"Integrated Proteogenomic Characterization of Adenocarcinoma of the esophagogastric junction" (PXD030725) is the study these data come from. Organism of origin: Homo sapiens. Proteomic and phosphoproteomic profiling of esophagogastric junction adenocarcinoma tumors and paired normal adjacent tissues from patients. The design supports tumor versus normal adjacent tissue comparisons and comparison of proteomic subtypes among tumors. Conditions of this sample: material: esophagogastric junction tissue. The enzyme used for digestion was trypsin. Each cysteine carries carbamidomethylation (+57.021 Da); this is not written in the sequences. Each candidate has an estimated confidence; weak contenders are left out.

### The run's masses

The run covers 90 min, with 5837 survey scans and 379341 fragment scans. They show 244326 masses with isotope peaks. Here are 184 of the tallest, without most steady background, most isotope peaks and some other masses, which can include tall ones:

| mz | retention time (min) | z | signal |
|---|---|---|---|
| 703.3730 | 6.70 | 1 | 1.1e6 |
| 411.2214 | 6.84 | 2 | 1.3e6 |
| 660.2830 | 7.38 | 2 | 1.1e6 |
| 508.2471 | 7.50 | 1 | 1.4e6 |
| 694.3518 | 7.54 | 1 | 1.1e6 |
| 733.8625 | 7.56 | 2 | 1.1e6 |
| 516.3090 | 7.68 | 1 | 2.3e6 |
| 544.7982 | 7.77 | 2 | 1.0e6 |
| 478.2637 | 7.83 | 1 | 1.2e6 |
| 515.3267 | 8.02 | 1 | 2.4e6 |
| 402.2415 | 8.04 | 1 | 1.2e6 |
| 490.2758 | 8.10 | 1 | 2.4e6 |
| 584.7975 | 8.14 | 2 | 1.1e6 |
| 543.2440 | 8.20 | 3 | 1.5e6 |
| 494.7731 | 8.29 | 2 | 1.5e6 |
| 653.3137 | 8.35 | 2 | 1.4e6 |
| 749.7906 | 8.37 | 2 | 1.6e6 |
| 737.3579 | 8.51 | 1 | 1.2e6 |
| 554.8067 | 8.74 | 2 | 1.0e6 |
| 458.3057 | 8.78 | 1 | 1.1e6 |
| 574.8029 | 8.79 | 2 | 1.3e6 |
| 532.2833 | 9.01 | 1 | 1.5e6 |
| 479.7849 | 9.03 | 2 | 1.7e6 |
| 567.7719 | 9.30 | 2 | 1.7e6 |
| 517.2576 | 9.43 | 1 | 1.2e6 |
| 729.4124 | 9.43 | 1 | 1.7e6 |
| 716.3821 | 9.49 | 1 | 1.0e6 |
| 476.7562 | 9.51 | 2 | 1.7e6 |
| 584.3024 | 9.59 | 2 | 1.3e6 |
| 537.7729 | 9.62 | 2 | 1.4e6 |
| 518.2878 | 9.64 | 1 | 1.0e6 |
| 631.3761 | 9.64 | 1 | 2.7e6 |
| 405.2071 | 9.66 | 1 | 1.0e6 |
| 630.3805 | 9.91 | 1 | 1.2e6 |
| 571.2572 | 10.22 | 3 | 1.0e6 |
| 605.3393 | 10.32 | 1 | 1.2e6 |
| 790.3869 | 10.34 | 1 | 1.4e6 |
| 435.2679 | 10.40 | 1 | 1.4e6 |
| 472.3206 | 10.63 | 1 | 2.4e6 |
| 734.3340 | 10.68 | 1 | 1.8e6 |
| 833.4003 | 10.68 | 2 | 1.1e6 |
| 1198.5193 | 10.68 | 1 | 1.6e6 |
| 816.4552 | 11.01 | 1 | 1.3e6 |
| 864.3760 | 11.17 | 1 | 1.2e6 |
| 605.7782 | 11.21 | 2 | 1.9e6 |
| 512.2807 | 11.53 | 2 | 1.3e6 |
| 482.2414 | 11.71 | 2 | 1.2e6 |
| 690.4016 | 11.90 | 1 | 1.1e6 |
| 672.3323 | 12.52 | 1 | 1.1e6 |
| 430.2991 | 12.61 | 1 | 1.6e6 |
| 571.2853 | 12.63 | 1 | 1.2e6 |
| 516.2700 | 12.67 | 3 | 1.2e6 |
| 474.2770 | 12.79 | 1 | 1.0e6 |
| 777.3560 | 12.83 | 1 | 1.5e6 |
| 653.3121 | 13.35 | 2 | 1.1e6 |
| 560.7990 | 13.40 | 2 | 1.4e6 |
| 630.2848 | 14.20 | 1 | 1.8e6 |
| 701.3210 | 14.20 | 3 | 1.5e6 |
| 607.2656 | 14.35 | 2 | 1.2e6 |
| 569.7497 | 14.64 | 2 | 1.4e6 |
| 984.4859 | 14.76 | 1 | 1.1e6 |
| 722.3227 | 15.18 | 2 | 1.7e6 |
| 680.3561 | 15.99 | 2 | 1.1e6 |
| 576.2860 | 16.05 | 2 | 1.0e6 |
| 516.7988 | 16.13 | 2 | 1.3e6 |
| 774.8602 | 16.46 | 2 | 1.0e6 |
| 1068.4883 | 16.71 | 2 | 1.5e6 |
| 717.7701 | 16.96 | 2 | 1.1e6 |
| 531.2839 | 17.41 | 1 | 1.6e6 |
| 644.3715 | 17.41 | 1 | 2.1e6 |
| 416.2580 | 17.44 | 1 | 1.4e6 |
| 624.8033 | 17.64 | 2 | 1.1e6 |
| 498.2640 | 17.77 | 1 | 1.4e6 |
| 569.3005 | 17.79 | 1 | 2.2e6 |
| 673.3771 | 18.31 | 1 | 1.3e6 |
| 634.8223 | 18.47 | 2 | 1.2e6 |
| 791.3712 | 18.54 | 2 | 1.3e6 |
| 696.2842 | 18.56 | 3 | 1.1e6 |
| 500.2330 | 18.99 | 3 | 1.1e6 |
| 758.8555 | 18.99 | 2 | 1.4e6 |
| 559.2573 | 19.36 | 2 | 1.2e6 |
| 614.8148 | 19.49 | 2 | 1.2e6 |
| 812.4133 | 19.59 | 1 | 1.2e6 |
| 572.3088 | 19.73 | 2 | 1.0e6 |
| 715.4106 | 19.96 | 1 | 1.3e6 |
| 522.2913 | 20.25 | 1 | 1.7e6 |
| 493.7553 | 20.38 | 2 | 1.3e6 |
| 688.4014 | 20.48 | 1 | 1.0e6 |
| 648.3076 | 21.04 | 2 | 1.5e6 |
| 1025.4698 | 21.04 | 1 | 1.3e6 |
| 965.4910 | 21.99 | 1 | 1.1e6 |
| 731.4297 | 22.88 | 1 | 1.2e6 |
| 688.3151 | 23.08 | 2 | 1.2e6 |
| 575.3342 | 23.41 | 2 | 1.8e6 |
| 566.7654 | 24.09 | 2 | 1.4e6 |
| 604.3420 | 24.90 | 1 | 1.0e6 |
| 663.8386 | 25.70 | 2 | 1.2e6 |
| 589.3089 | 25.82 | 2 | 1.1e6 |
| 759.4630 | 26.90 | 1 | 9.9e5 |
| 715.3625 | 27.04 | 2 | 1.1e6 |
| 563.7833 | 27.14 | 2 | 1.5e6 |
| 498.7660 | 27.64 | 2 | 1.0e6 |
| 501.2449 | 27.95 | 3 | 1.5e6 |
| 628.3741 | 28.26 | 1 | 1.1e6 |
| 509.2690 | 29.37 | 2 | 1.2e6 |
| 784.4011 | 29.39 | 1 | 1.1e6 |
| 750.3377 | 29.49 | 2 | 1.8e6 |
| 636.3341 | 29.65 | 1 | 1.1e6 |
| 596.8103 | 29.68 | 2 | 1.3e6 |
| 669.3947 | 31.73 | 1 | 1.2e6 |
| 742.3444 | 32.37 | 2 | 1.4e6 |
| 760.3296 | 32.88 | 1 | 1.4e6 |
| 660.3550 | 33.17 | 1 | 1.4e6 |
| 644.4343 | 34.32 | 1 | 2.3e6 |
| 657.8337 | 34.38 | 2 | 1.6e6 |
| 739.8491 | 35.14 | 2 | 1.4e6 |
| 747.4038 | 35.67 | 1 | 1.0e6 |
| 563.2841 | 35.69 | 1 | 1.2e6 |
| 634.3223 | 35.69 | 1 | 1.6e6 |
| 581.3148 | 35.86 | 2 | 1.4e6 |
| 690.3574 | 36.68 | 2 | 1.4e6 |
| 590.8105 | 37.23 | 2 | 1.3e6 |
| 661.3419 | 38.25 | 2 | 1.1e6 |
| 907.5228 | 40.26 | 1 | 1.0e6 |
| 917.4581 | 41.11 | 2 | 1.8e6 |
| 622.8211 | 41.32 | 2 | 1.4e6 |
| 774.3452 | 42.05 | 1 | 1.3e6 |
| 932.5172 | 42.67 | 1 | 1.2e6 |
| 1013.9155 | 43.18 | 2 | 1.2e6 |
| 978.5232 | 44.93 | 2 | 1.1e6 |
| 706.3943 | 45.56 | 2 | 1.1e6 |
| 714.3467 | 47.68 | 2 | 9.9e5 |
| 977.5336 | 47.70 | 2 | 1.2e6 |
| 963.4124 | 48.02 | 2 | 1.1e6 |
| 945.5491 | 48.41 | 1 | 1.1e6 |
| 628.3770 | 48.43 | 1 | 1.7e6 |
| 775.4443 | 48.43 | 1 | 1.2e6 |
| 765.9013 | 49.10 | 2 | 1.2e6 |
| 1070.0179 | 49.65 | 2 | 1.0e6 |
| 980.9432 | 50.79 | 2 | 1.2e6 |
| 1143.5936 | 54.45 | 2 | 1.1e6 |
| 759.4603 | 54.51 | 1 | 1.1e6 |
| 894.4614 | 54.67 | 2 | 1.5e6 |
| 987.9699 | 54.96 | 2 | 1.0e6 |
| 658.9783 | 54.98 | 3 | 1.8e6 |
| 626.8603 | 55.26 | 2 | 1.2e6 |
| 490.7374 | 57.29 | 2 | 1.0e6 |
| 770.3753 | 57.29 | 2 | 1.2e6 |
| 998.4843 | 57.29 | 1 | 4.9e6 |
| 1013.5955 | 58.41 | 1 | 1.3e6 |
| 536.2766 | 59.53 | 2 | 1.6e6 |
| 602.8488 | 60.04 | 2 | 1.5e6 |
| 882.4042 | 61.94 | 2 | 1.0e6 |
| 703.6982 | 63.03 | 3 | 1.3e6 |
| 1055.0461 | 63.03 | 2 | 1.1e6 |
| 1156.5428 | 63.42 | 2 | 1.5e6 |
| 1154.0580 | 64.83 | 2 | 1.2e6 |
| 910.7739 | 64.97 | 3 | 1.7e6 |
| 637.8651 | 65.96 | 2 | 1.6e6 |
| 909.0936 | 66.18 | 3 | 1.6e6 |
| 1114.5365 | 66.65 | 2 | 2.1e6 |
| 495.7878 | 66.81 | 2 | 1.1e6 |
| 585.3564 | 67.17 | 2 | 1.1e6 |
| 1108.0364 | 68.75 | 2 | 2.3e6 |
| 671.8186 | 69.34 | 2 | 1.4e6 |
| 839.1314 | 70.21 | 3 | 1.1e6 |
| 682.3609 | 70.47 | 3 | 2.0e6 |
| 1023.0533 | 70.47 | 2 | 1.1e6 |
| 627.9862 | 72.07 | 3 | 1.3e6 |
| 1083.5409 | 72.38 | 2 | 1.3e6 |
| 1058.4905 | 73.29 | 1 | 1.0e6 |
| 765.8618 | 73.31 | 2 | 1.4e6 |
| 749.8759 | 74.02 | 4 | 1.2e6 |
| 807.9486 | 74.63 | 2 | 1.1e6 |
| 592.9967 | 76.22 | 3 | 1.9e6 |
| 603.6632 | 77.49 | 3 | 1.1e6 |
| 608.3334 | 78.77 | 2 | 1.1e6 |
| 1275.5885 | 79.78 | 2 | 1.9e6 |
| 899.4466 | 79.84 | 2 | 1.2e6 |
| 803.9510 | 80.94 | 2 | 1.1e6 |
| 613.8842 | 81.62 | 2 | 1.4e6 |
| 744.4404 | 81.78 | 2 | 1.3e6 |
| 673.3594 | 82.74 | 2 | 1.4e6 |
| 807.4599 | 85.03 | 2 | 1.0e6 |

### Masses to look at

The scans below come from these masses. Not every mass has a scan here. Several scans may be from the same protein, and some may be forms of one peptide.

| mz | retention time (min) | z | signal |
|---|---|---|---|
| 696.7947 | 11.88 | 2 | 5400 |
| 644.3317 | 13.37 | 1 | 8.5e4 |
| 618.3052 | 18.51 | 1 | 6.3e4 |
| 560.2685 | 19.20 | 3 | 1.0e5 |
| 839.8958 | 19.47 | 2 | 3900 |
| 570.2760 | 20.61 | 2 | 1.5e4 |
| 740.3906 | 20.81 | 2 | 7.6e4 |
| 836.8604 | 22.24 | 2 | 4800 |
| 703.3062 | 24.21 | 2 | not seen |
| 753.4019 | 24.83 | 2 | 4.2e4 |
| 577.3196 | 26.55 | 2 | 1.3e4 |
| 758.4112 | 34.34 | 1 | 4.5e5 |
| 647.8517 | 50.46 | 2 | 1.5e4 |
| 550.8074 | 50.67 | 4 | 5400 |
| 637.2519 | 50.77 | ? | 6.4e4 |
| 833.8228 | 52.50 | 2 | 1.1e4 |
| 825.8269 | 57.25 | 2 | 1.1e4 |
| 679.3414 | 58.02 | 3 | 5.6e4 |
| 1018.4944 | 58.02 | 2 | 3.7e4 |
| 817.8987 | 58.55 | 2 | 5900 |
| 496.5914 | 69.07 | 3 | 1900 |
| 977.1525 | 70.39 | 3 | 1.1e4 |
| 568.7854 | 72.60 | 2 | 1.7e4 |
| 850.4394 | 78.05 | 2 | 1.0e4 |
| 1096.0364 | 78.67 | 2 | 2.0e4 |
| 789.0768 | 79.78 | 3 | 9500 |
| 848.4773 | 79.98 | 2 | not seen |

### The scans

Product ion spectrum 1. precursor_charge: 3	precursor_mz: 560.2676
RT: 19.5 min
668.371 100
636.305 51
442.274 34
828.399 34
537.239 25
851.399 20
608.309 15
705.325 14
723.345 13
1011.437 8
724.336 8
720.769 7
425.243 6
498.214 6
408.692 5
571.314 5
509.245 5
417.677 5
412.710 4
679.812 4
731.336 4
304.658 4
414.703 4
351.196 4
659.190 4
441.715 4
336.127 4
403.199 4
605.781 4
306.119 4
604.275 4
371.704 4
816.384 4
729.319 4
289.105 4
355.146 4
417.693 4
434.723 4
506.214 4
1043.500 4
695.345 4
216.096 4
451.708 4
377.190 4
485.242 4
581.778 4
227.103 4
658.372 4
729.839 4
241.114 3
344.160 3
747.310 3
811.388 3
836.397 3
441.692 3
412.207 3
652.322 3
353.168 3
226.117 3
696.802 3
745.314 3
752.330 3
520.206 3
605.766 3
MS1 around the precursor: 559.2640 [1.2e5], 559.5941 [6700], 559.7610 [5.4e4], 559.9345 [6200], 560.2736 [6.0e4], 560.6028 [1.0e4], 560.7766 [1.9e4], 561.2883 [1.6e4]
Peak annotations: 442.27: y4; 571.31: y5; 668.37: y6; 828.40: y7; 414.70: y7++; 1043.50: y9; 537.24: b6; 636.31: b7; 723.35: b8; 851.40: b9; 1011.44: b10; 506.21: b10++; 425.24: y4-NH3; 811.39: y7-NH3; 306.12: b3-H2O; 705.33: b8-H2O; 353.17: b8-H2O++; 417.69: b9-NH3++; 509.25: a6; 608.31: a7; 695.35: a8; 216.10: SQ internal; 227.10: PE internal
Putative peptide: EHGVGGVSQCPEPGLR
How sure: 0.90

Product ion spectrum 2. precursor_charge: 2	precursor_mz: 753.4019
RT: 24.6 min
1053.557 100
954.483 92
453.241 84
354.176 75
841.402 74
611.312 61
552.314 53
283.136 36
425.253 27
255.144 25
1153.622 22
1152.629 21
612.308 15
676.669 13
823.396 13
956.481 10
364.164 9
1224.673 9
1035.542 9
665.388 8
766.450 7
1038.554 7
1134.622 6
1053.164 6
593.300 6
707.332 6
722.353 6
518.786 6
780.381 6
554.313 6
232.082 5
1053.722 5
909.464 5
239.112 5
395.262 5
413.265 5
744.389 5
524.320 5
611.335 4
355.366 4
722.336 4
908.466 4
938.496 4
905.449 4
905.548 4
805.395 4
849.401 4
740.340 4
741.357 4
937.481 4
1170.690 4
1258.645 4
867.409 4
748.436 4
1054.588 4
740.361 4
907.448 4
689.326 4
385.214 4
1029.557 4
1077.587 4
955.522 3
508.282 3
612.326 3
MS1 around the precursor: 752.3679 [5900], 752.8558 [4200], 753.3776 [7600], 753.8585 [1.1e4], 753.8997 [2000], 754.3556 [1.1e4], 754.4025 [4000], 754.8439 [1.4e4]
Peak annotations: 385.21: y3; 611.31: y5; 740.36: y6; 841.40: y7; 954.48: y8; 1053.56: y9; 1152.63: y10; 612.33: y11++; 283.14: b4; 354.18: b5; 453.24: b6; 552.31: b7; 665.39: b8; 766.45: b9; 1258.65: b13; 593.30: y5-H2O; 722.35: y6-H2O; 823.40: y7-H2O; 937.48: y8-NH3; 1035.54: y9-H2O; 1134.62: y10-H2O; 748.44: b9-H2O; 255.14: a4; 524.32: a7; 744.39: parent-H2O++; 239.11: HT internal
Putative peptide: (+26)-AGGAAVVITEPEHTK
How sure: 0.85

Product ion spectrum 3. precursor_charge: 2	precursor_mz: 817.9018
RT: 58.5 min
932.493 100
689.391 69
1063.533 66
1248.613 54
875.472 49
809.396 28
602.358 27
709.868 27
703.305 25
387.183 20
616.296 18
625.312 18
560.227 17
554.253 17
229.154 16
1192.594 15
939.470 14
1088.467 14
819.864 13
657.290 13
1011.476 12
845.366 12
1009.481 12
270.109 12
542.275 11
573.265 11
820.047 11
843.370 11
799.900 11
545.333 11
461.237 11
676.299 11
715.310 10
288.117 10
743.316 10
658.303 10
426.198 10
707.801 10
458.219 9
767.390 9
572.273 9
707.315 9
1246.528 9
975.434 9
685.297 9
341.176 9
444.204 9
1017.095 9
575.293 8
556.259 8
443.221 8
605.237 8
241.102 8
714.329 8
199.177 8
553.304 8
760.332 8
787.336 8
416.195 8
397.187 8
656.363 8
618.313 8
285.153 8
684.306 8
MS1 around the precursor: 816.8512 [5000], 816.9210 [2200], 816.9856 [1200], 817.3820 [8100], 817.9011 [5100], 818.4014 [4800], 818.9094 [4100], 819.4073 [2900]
Peak annotations: 545.33: y5; 602.36: y6; 689.39: y7; 875.47: y8; 932.49: y9; 1063.53: y10; 1248.61: y12; 709.87: y14++; 288.12: b3; 387.18: b4; 444.20: b5; 572.27: b6; 703.31: b7; 760.33: b8; 616.30: y12-NH3++; 270.11: b3-H2O; 426.20: b5-H2O; 554.25: b6-H2O; 685.30: b7-H2O; 809.40: parent-NH3++; 285.15: VGQ internal; 416.20: VGQM internal
Putative peptide: ESAVGQMGWSGGLSLR
How sure: 0.99

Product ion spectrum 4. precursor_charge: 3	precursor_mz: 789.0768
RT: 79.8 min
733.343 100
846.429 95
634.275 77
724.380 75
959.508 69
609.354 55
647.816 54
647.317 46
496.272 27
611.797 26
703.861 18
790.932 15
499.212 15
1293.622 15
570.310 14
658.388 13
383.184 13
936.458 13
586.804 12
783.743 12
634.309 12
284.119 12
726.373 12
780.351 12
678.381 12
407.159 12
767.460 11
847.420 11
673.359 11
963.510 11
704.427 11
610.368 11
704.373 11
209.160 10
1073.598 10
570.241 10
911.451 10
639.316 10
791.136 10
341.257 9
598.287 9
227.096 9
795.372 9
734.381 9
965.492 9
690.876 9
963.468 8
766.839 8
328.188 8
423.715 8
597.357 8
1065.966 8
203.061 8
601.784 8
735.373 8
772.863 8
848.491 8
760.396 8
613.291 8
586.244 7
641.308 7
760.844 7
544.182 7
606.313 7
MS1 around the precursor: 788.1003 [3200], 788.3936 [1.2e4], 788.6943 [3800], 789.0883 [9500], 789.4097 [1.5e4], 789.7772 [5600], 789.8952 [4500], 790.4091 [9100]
Peak annotations: 634.28: y5; 733.34: y6; 846.43: y7; 423.72: y7++; 959.51: y8; 284.12: b3; 496.27: b5; 609.35: b6; 724.38: b7; 936.46: b9; 1293.62: b13; 499.21: PDTAN internal
Putative peptide: PADVILDPDTANAILLVSEDQR
How sure: 0.90

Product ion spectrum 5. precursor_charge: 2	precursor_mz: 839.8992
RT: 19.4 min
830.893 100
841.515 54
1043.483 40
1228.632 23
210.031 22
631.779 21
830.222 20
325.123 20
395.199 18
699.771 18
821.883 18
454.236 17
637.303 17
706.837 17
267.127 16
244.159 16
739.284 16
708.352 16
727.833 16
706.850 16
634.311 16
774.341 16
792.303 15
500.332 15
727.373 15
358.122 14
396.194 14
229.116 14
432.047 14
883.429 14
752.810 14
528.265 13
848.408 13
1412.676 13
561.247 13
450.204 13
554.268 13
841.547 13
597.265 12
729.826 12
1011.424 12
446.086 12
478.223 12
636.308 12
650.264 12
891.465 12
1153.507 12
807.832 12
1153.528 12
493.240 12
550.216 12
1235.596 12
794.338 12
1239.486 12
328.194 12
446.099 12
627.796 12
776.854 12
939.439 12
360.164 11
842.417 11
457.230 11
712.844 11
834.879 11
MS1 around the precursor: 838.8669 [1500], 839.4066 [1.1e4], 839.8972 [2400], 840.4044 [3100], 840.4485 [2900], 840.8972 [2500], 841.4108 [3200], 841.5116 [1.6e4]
The same neutral mass as scan 1, in a different charge state and at about the same time. The peaks in common include scan 1's b7, b10 and y9.
Peak annotations: 1043.48: y9; 1412.68: y14; 706.85: y14++; 636.31: b7; 1011.42: b10; 328.19: y3-NH3; 939.44: y8-NH3; 830.89: parent-H2O++
Putative peptide: EHGVGGVSQCPEPGLR
How sure: 0.60

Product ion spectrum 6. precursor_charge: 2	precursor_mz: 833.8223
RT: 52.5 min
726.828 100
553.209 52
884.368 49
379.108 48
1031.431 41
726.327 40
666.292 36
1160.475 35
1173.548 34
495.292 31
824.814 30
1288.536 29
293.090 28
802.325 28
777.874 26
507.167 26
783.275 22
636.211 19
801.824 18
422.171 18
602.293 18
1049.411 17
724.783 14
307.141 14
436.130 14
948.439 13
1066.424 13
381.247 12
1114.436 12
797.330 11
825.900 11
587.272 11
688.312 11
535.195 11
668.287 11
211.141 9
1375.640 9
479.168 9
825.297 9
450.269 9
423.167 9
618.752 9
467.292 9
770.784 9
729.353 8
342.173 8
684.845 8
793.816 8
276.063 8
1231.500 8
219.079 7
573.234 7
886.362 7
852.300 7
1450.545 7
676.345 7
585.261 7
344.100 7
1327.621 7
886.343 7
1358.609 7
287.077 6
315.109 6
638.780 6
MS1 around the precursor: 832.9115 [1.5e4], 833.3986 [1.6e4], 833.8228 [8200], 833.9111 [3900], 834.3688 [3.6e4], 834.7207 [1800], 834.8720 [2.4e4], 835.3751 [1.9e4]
Peak annotations: 307.14: y2; 422.17: y3; 553.21: y4; 666.29: y5; 797.33: y6; 884.37: y7; 1031.43: y8; 1160.48: y9; 1231.50: y10; 1288.54: y11; 724.78: y12++; 219.08: b2; 379.11: b3; 436.13: b4; 507.17: b5; 636.21: b6; 783.28: b7; 1114.44: b10; 535.20: y4-H2O; 315.11: b3-CH4SO; 852.30: b8-H2O; 479.17: a5; 801.82: parent-CH4SO++; 824.81: parent-H2O++; 825.30: parent-NH3++; 276.06: DC internal; 802.33: parent-CH4SO++ isotope
Putative peptide: M(ox)ACGAEFSMIMDCK
How sure: 0.99

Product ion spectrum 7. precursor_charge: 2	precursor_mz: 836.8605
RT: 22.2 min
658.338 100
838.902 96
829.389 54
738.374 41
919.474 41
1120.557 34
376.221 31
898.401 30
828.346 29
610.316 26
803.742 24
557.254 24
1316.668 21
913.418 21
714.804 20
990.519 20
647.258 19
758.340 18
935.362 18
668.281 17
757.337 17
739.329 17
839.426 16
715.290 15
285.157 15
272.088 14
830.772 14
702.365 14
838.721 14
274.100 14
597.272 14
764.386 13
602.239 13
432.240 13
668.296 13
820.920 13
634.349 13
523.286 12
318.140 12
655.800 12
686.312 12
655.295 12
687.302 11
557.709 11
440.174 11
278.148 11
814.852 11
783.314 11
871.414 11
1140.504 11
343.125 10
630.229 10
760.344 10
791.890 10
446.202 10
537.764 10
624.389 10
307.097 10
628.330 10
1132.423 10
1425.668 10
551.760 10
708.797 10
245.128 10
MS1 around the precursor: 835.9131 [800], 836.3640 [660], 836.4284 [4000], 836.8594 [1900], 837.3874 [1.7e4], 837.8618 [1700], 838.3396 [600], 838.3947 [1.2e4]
Peak annotations: 376.22: y3; 523.29: y4; 610.32: y5; 738.37: y7; 898.40: y8; 1140.50: y10; 714.80: y12++; 245.13: b2; 647.26: b5; 630.23: b5-NH3; 1132.42: b10-H2O; 828.35: parent-NH3++
Putative peptide: PFQCNQCGASFTQK
How sure: 0.99

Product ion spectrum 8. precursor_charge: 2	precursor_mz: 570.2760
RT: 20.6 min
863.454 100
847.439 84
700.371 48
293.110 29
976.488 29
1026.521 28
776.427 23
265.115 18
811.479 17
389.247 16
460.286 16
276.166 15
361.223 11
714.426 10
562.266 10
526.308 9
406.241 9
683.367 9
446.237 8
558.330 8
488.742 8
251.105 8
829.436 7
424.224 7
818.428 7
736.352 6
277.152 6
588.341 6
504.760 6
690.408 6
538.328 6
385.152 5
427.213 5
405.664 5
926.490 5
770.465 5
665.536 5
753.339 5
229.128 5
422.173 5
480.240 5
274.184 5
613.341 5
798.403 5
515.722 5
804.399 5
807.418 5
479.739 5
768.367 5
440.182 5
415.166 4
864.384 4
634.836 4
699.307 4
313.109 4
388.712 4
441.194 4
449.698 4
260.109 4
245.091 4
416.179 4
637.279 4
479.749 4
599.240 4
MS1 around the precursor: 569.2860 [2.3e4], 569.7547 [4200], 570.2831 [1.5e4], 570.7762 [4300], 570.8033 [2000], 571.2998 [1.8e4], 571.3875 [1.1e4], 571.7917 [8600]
Peak annotations: 276.17: y2; 389.25: y3; 526.31: y4; 613.34: y5; 700.37: y6; 847.44: y7; 424.22: y7++; 976.49: y8; 488.74: y8++; 293.11: b2; 440.18: b3; 864.38: b7; 829.44: y7-H2O; 479.74: y8-H2O++; 480.24: y8-NH3++; 422.17: b3-H2O; 265.12: a2
Putative peptide: YEFSSHITR
How sure: 0.99

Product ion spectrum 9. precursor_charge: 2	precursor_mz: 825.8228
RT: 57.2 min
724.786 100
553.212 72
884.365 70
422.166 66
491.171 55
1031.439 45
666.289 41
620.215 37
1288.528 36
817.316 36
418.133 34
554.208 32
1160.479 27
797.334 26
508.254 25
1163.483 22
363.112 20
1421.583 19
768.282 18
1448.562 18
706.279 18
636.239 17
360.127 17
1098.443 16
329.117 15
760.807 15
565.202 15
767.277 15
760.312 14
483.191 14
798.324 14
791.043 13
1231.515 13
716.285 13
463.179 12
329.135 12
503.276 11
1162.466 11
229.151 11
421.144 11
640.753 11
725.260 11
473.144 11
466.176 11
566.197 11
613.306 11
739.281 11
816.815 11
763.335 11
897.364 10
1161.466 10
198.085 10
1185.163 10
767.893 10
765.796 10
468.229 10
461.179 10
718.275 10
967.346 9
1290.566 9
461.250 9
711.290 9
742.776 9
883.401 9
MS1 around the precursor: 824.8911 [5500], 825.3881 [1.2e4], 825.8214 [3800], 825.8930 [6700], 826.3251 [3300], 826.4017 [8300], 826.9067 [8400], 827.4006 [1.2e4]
Against scan 6, this peptide measures about 16.00 Da lighter. The peaks in common include that scan's y5, y6, y7, y8, y9, y10, y11 and y12++. Moved by the same mass: that scan's b3 to 363.11, b5 to 491.17, b6 to 620.22, b7 to 767.28, b10 to 1098.44.
Peak annotations: 422.17: y3; 553.21: y4; 666.29: y5; 797.33: y6; 884.37: y7; 1031.44: y8; 1160.48: y9; 1231.52: y10; 1288.53: y11; 1448.56: y12; 724.79: y12++; 760.31: y13++; 363.11: b3; 491.17: b5; 620.22: b6; 767.28: b7; 1098.44: b10; 716.29: y12-NH3++; 967.35: b9-H2O; 463.18: a5; 816.82: parent-H2O++; 817.32: parent-NH3++; 760.81: y13++ isotope
Putative peptide: MACGAEFSMIMDCK
How sure: 0.99

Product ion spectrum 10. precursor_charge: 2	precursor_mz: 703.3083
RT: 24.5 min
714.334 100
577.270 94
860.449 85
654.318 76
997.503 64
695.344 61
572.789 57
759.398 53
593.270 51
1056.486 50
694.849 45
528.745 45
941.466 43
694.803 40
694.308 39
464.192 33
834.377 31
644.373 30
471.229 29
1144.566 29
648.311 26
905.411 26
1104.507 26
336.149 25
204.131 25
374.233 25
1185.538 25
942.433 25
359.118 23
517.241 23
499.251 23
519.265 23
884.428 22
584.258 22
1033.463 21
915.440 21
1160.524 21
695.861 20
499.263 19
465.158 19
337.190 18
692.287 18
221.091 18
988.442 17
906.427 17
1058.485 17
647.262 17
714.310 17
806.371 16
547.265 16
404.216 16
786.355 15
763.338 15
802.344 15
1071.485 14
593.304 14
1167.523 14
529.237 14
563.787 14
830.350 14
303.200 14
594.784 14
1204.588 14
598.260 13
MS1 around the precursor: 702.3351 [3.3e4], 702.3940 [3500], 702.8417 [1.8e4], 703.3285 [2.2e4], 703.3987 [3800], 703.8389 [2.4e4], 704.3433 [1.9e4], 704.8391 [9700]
Peak annotations: 464.19: y3; 577.27: y4; 714.33: y5; 884.43: y7; 941.47: y8; 471.23: y8++; 1056.49: y9; 528.75: y9++; 1185.54: y10; 593.27: y10++; 221.09: b2; 465.16: b4; 692.29: b7; 942.43: b9; 1071.49: b10; 1167.52: y10-H2O; 584.26: y10-H2O++; 694.31: parent-H2O++; 694.80: parent-NH3++; 359.12: EDGG internal
Putative peptide: GYEDGGIHLECR
How sure: 0.99
Probable second peptide in the scan: VYFHTDAAQAVGK, charge 2, m/z 703.85; its peaks: 303.20: y3; 547.27: b4; 644.37: y7; 648.31: b5; 759.40: y8; 763.34: b6; 834.38: b7; 860.45: y9; 905.41: b8; 997.50: y10; 1104.51: b10; 1144.57: y11

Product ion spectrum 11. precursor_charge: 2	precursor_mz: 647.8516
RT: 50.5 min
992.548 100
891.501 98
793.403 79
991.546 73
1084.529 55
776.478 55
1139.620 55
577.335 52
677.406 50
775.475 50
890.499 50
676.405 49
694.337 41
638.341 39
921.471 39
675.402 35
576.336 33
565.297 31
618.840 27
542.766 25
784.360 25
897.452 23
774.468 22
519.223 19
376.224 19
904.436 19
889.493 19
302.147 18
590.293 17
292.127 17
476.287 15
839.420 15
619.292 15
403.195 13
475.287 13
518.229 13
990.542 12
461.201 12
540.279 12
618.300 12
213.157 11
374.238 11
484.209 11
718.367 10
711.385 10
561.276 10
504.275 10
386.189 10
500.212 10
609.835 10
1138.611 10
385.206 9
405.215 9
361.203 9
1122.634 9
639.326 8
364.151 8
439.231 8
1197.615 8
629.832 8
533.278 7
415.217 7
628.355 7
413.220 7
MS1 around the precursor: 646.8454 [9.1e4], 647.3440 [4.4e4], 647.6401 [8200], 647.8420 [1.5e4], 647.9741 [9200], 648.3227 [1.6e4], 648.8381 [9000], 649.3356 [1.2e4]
Peak annotations: nothing assigned
Putative peptide: unknown
Several fragments fit a peptide of similar m/z: GPFTDVVTTNLK, charge 2, m/z 646.35; its peaks: 302.15: b3; 374.24: y3; 403.20: b4; 475.29: y4; 576.34: y5; 675.40: y6; 774.47: y7; 889.49: y8; 990.54: y9

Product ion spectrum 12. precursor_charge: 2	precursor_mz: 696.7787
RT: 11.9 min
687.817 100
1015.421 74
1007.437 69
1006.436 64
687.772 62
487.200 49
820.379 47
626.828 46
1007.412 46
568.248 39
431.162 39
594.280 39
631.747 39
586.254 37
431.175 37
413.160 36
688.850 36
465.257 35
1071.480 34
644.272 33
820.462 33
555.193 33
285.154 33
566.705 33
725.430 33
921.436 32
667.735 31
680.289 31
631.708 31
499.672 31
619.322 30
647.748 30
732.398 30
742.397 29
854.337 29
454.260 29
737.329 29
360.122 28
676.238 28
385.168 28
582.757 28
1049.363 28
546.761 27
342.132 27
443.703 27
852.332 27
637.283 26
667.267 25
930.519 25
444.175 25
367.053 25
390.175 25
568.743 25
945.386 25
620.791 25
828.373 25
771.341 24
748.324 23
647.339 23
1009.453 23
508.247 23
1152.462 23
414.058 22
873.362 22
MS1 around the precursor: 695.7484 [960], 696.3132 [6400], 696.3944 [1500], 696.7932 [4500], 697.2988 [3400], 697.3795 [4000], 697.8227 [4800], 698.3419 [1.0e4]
Peak annotations: 873.36: y7; 1015.42: y9; 852.33: b8; 360.12: b3-H2O; 431.16: b4-H2O; 687.77: parent-H2O++
Putative peptide: M(ox)ETAAATCYACK
How sure: 0.90

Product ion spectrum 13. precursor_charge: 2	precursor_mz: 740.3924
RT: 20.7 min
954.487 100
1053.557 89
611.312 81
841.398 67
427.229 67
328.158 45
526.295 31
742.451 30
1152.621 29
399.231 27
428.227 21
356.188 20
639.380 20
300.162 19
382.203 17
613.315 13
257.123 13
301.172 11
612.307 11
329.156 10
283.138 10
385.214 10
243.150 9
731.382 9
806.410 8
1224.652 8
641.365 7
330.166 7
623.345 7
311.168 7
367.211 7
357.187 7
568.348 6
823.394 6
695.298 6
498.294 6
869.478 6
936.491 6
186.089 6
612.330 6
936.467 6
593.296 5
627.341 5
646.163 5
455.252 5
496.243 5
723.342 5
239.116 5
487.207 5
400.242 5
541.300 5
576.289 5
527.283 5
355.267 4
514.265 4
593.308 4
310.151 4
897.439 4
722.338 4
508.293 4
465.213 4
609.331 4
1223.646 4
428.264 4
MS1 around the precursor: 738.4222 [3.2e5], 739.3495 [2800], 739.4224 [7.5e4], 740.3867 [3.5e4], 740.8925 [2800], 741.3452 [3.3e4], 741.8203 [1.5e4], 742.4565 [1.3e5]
Against scan 2, the neutral mass is about 26.02 Da lighter. The peaks in common include scan 2's y3, y5, y7, y8, y9, y10 and y11++. Shifted by that mass: that scan's b4 to 257.12, b5 to 328.16, b6 to 427.23, b7 to 526.30, b8 to 639.38.
Peak annotations: 385.21: y3; 514.27: y4; 611.31: y5; 841.40: y7; 954.49: y8; 1053.56: y9; 527.28: y9++; 1152.62: y10; 1223.65: y11; 612.33: y11++; 186.09: b3; 257.12: b4; 328.16: b5; 427.23: b6; 526.30: b7; 639.38: b8; 869.48: b10; 367.21: y3-H2O; 496.24: y4-H2O; 593.31: y5-H2O; 722.34: y6-H2O; 723.34: y6-NH3; 823.39: y7-H2O; 936.47: y8-H2O; 239.12: b4-H2O; 310.15: b5-H2O; 508.29: b7-H2O; 399.23: a6; 731.38: parent-H2O++
Putative peptide: AGGAAVVITEPEHTK
How sure: 0.99

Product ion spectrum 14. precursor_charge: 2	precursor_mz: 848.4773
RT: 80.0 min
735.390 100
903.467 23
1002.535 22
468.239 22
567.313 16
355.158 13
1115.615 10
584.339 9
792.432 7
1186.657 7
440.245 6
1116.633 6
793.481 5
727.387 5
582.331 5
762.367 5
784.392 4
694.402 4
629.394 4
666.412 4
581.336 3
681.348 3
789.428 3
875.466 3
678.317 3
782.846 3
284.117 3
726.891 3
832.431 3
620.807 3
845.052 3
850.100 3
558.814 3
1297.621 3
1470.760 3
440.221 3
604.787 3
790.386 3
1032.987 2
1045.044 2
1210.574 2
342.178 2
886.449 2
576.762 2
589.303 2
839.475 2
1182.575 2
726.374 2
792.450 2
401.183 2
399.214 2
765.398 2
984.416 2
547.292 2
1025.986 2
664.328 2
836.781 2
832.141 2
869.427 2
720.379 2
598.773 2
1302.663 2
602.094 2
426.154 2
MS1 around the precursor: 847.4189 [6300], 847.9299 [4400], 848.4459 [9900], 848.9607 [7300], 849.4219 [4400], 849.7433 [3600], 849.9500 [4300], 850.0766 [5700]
Peak annotations: 629.39: y5; 789.43: y6; 903.47: y7; 1002.54: y8; 1115.62: y9; 1186.66: y10; 735.39: y13++; 694.40: b7; 793.48: b8; 1182.58: b11; 886.45: y7-NH3; 666.41: a7; 839.48: parent-H2O++; 355.16: PADA internal; 567.31: PADALV internal
Putative peptide: LLPADALVNCDLLLR
How sure: 0.99

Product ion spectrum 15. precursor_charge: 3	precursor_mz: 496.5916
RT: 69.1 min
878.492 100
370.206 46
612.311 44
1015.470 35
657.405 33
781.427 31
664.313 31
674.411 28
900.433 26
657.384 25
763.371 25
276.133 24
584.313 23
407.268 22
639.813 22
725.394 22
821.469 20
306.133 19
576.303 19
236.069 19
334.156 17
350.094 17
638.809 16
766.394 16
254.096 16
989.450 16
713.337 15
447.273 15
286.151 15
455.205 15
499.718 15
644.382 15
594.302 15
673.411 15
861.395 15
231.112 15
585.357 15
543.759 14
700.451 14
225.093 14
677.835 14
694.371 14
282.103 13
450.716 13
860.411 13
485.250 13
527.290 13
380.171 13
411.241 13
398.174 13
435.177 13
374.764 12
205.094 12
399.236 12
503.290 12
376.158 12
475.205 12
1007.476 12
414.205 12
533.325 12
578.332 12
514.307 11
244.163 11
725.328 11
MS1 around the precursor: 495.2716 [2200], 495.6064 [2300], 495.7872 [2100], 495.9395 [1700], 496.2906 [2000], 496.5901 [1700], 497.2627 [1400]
Peak annotations: 370.21: y3; 664.31: y5; 763.37: y6; 900.43: y7; 450.72: y7++; 1015.47: y8; 725.39: b6
Putative peptide: VLFLDHVMYTIH
How sure: 0.55

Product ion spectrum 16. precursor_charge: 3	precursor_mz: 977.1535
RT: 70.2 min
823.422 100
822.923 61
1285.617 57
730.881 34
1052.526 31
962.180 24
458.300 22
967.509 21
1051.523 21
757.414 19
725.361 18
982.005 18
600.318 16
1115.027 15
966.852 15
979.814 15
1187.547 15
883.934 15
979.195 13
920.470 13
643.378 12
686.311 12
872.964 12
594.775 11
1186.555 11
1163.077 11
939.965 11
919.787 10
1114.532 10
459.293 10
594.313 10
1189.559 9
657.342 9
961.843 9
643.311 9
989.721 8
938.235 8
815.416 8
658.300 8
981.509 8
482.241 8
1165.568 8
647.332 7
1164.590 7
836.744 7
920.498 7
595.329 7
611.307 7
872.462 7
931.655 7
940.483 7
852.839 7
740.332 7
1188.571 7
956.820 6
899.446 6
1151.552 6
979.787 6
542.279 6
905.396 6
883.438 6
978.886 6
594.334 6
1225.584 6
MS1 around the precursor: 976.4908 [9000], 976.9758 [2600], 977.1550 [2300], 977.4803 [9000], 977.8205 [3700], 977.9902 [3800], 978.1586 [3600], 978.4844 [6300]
Peak annotations: 458.30: y4; 643.38: y6; 757.41: y7; 920.47: y8; 1051.52: y9; 1164.59: y10; 730.88: y13++; 822.92: y15++; 872.46: y16++; 1165.57: y22++; 600.32: b6; 657.34: b7; 899.45: b9; 1186.56: b12; 1285.62: b13; 823.42: y15++ isotope; 872.96: y16++ isotope
Putative peptide: MGQLGLGNQTDAVPSPAQIMYNGQPITK
How sure: 0.90

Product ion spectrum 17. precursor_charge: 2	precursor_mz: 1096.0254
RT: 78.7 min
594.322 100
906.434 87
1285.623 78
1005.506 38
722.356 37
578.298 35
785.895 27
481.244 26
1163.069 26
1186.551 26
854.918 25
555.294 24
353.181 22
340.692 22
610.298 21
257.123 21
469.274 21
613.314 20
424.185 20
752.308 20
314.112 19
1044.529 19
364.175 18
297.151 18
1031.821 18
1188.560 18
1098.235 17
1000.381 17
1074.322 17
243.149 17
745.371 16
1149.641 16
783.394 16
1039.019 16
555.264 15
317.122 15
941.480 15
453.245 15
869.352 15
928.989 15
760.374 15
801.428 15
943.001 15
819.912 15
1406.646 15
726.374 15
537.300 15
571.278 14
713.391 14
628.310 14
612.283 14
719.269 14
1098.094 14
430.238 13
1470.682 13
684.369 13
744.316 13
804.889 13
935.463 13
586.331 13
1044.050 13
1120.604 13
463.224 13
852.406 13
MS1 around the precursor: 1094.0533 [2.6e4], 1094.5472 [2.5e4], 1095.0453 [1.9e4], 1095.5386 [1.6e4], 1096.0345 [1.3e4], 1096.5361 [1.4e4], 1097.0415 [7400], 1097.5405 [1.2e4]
Peak annotations: 722.36: y6; 906.43: y8; 1005.51: y9; 317.12: b3; 1186.55: b12; 1285.62: b13; 353.18: PSPA internal; 594.32: PSPAQI internal
Putative peptide: MGQLGLGNQTDAVPSPAQIMY
How sure: 0.60

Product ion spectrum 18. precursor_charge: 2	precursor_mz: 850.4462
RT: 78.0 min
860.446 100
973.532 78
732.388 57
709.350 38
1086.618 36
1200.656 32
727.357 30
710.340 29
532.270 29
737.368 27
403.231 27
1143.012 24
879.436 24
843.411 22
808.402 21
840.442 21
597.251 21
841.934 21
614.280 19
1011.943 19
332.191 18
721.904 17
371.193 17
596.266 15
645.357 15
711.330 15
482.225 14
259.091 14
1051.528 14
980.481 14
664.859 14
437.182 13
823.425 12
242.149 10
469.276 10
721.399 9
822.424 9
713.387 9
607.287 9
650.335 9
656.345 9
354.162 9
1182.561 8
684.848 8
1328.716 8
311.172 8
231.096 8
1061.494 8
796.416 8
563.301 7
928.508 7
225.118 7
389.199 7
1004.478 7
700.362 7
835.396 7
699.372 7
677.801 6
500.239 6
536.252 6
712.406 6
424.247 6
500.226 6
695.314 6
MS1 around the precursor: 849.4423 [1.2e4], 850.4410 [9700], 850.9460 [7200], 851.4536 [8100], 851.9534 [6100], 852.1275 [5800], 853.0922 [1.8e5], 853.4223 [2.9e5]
Peak annotations: 332.19: y3; 403.23: y4; 532.27: y5; 645.36: y6; 732.39: y7; 860.45: y8; 973.53: y9; 1086.62: y10; 1200.66: y11; 1328.72: y12; 664.86: y12++; 721.40: y13++; 259.09: b2; 500.24: b4; 614.28: b5; 727.36: b6; 840.44: b7; 843.41: y8-NH3; 656.35: y12-NH3++; 712.41: y13-H2O++; 354.16: b3-H2O; 482.23: b4-H2O; 596.27: b5-H2O; 597.25: b5-NH3; 709.35: b6-H2O; 710.34: b6-NH3; 822.42: b7-H2O; 823.43: b7-NH3; 231.10: a2; 841.93: parent-NH3++; 242.15: LQ internal; 371.19: ELQ internal; 469.28: LQNL internal
Putative peptide: EELQNLIQSLEAANK
How sure: 0.99

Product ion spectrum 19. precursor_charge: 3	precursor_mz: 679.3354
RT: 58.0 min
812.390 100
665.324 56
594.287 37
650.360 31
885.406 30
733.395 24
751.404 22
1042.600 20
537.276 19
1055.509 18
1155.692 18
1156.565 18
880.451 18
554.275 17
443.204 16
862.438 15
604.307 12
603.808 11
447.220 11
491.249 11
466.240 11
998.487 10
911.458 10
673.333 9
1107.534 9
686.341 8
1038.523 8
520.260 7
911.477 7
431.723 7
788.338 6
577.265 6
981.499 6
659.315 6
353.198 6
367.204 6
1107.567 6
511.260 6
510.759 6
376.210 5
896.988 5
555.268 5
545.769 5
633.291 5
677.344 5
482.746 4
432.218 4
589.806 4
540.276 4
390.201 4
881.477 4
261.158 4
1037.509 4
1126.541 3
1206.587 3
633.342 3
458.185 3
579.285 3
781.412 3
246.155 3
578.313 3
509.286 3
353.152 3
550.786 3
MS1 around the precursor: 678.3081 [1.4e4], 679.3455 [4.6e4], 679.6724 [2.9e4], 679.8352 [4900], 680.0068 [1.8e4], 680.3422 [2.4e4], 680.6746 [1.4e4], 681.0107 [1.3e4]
Peak annotations: 261.16: y2; 390.20: y3; 447.22: y4; 594.29: y5; 665.32: y6; 812.39: y7; 911.46: y8; 998.49: y9; 1055.51: y10; 1156.57: y11; 353.15: b3; 466.24: b4; 537.28: b5; 650.36: b6; 751.40: b7; 376.21: b7++; 880.45: b8; 981.50: b9; 491.25: b9++; 1038.52: b10; 686.34: b13++; 577.27: y5-NH3; 1037.51: y10-H2O; 520.26: b5-NH3; 633.34: b6-NH3; 733.40: b7-H2O; 367.20: b7-H2O++; 862.44: b8-H2O; 431.72: b8-H2O++; 432.22: b8-NH3++; 482.75: b9-NH3++; 510.76: b10-H2O++; 511.26: b10-NH3++; 1107.53: b11-H2O; 554.28: b11-H2O++; 1206.59: b12-H2O; 603.81: b12-H2O++; 604.31: b12-NH3++; 677.34: b13-H2O++; 673.33: parent-H2O+++
Putative peptide: NHTLALTETGSVFAFGENK
How sure: 0.99

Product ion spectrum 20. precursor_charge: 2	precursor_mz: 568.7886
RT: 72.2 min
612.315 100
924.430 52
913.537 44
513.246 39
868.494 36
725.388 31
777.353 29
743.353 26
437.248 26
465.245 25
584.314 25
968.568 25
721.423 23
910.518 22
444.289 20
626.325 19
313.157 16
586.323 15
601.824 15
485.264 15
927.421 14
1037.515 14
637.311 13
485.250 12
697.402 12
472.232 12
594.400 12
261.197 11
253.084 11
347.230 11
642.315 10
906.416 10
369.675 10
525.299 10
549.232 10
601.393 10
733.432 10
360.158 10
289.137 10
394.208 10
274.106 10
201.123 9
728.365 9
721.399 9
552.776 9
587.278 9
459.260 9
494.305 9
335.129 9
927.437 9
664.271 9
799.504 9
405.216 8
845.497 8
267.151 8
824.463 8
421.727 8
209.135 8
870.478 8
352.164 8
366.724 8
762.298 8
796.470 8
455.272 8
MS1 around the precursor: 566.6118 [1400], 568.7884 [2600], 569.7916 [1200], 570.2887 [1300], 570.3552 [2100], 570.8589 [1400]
Peak annotations: 664.27: y5; 777.35: y6; 924.43: y7; 1037.52: y8; 725.39: b6; 824.46: b7; 906.42: y7-H2O; 697.40: a6; 796.47: a7
Putative peptide: VLFLDHVMY
How sure: 0.90

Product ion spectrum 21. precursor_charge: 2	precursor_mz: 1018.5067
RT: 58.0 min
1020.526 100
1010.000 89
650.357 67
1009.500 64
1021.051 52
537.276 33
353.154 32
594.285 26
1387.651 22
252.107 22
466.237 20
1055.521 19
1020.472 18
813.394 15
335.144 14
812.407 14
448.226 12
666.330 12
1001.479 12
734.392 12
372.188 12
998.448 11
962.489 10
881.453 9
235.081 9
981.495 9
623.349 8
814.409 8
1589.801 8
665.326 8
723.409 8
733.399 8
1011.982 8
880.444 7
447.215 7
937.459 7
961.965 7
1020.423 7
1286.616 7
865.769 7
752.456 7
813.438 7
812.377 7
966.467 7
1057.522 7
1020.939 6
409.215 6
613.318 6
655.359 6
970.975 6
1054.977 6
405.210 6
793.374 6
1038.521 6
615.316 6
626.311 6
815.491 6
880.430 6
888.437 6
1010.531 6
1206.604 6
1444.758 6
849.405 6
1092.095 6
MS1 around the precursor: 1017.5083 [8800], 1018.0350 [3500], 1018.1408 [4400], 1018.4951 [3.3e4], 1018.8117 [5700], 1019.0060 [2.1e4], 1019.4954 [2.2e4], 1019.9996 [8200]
The same neutral mass as scan 19, at another charge and at about the same time. The peaks in common include scan 19's b8, b9, b10, y4, y5, y6, y7 and y10.
Peak annotations: 447.22: y4; 594.29: y5; 665.33: y6; 812.41: y7; 1055.52: y10; 252.11: b2; 353.15: b3; 466.24: b4; 537.28: b5; 650.36: b6; 880.44: b8; 981.50: b9; 1038.52: b10; 1589.80: b15; 888.44: b17++; 372.19: y3-H2O; 235.08: b2-NH3; 335.14: b3-H2O; 448.23: b4-H2O; 733.40: b7-H2O; 734.39: b7-NH3; 1020.53: b10-H2O; 1206.60: b12-H2O; 1009.50: parent-H2O++; 1010.00: parent-NH3++; 405.21: SVFA internal
Putative peptide: NHTLALTETGSVFAFGENK
How sure: 0.99

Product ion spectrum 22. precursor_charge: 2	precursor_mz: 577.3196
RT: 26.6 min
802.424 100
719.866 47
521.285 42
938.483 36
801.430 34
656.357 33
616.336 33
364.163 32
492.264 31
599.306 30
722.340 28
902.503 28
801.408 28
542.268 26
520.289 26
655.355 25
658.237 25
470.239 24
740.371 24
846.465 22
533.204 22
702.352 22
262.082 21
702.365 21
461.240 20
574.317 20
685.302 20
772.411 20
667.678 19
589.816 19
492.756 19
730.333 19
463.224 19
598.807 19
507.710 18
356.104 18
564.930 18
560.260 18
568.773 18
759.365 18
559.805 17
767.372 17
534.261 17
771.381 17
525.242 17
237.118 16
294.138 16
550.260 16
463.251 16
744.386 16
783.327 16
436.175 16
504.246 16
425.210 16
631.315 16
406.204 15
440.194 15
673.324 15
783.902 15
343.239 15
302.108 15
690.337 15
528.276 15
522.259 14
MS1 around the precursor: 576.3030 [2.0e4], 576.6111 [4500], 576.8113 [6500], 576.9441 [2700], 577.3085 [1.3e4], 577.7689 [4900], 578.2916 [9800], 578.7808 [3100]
Peak annotations: 846.47: y8; 492.26: y9++; 740.37: b7; 406.20: b8++
Putative peptide: VAHADVFAPVK
How sure: 0.90

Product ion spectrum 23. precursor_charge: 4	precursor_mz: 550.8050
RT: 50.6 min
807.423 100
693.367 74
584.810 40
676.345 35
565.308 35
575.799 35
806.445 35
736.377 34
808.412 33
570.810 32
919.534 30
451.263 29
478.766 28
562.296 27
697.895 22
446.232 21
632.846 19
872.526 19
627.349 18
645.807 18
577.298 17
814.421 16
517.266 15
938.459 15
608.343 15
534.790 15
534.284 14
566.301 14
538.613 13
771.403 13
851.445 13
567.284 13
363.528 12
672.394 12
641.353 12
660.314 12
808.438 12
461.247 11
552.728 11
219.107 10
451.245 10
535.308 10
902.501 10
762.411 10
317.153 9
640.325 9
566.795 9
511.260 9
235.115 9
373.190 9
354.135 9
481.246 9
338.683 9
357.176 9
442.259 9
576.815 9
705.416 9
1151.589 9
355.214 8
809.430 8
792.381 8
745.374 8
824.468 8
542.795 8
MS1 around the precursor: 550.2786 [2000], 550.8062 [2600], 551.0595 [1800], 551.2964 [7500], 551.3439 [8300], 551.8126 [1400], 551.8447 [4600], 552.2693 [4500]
Peak annotations: 584.81: y10++; 641.35: y11++; 697.90: y12++; 806.45: b8; 919.53: b9; 1151.59: y10-NH3; 575.80: y10-H2O++; 632.85: y11-NH3++; 902.50: b9-NH3; 576.82: b11-NH3++
Putative peptide: LPAELGPQLLHKIIDGICGR
How sure: 0.60

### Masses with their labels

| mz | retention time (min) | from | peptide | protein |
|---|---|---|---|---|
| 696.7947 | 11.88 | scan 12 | M(ox)ETAAATCYACK | ATP11A |
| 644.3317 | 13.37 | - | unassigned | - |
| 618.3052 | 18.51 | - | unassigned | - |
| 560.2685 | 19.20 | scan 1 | EHGVGGVSQCPEPGLR | TNKS1BP1 |
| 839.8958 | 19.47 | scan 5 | EHGVGGVSQCPEPGLR (uncertain) | TNKS1BP1, if the peptide is right |
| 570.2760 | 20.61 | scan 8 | YEFSSHITR | IKZF1 |
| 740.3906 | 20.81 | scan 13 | AGGAAVVITEPEHTK | RCC2 |
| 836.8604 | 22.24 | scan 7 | PFQCNQCGASFTQK | IKZF1 (or a close relative) |
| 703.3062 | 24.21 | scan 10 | GYEDGGIHLECR | BTN3A3 (or a close relative) |
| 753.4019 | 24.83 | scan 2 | (+26)-AGGAAVVITEPEHTK | RCC2 |
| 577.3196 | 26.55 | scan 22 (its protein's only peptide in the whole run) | VAHADVFAPVK | CHPF (rests on one peptide) |
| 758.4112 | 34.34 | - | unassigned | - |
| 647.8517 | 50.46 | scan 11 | unassigned | - |
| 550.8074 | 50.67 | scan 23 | LPAELGPQLLHKIIDGICGR (uncertain) | COMMD8, if the peptide is right |
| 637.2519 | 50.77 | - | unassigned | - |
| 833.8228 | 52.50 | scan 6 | M(ox)ACGAEFSMIMDCK | RCC2 |
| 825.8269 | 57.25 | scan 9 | MACGAEFSMIMDCK | RCC2 |
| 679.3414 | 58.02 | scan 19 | NHTLALTETGSVFAFGENK | RCC2 |
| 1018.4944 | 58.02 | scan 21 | NHTLALTETGSVFAFGENK | RCC2 |
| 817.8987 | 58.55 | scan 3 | ESAVGQMGWSGGLSLR | TNKS1BP1 |
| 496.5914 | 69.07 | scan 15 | VLFLDHVMYTIH (uncertain) | IKZF1 (or a close relative), if the peptide is right |
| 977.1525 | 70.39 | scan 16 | MGQLGLGNQTDAVPSPAQIMYNGQPITK | RCC2 |
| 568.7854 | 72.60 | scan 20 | VLFLDHVMY | IKZF1 (or a close relative) |
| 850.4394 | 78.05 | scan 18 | EELQNLIQSLEAANK | COMMD8 |
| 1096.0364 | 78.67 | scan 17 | MGQLGLGNQTDAVPSPAQIMY (uncertain) | RCC2, if the peptide is right |
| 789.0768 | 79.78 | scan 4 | PADVILDPDTANAILLVSEDQR | BTN3A3 |
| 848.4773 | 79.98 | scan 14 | LLPADALVNCDLLLR | TBC1D4 |

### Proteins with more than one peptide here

- Scans 1 and 3: 2 peptides of 182 kDa tankyrase-1-binding protein (TNKS1BP1, Q9C0C2). These scans cover residues 1186-1201 and 1364-1379 of its 1729 residues. Scan 5 may belong here too.
- Scans 2, 6, 9, 13, 16, 19 and 21: 4 peptides of Protein RCC2 (RCC2, Q9P258). These scans cover residues 78-92 and 212-272 of its 522 residues. Scan 17 may belong here too.
- Scans 4 and 10: 2 peptides of Butyrophilin subfamily 3 member A3 (BTN3A3, O00478). These scans cover residues 156-167 and 339-360 of its 584 residues. 1 of the peptides could also come from a close relative.
- Scans 7, 8 and 20: 3 peptides of DNA-binding protein Ikaros (IKZF1, Q13422). These scans cover residues 144-157, 469-477 and 503-511 of its 519 residues. 2 of the peptides could also come from a close relative. Scan 15 may belong here too.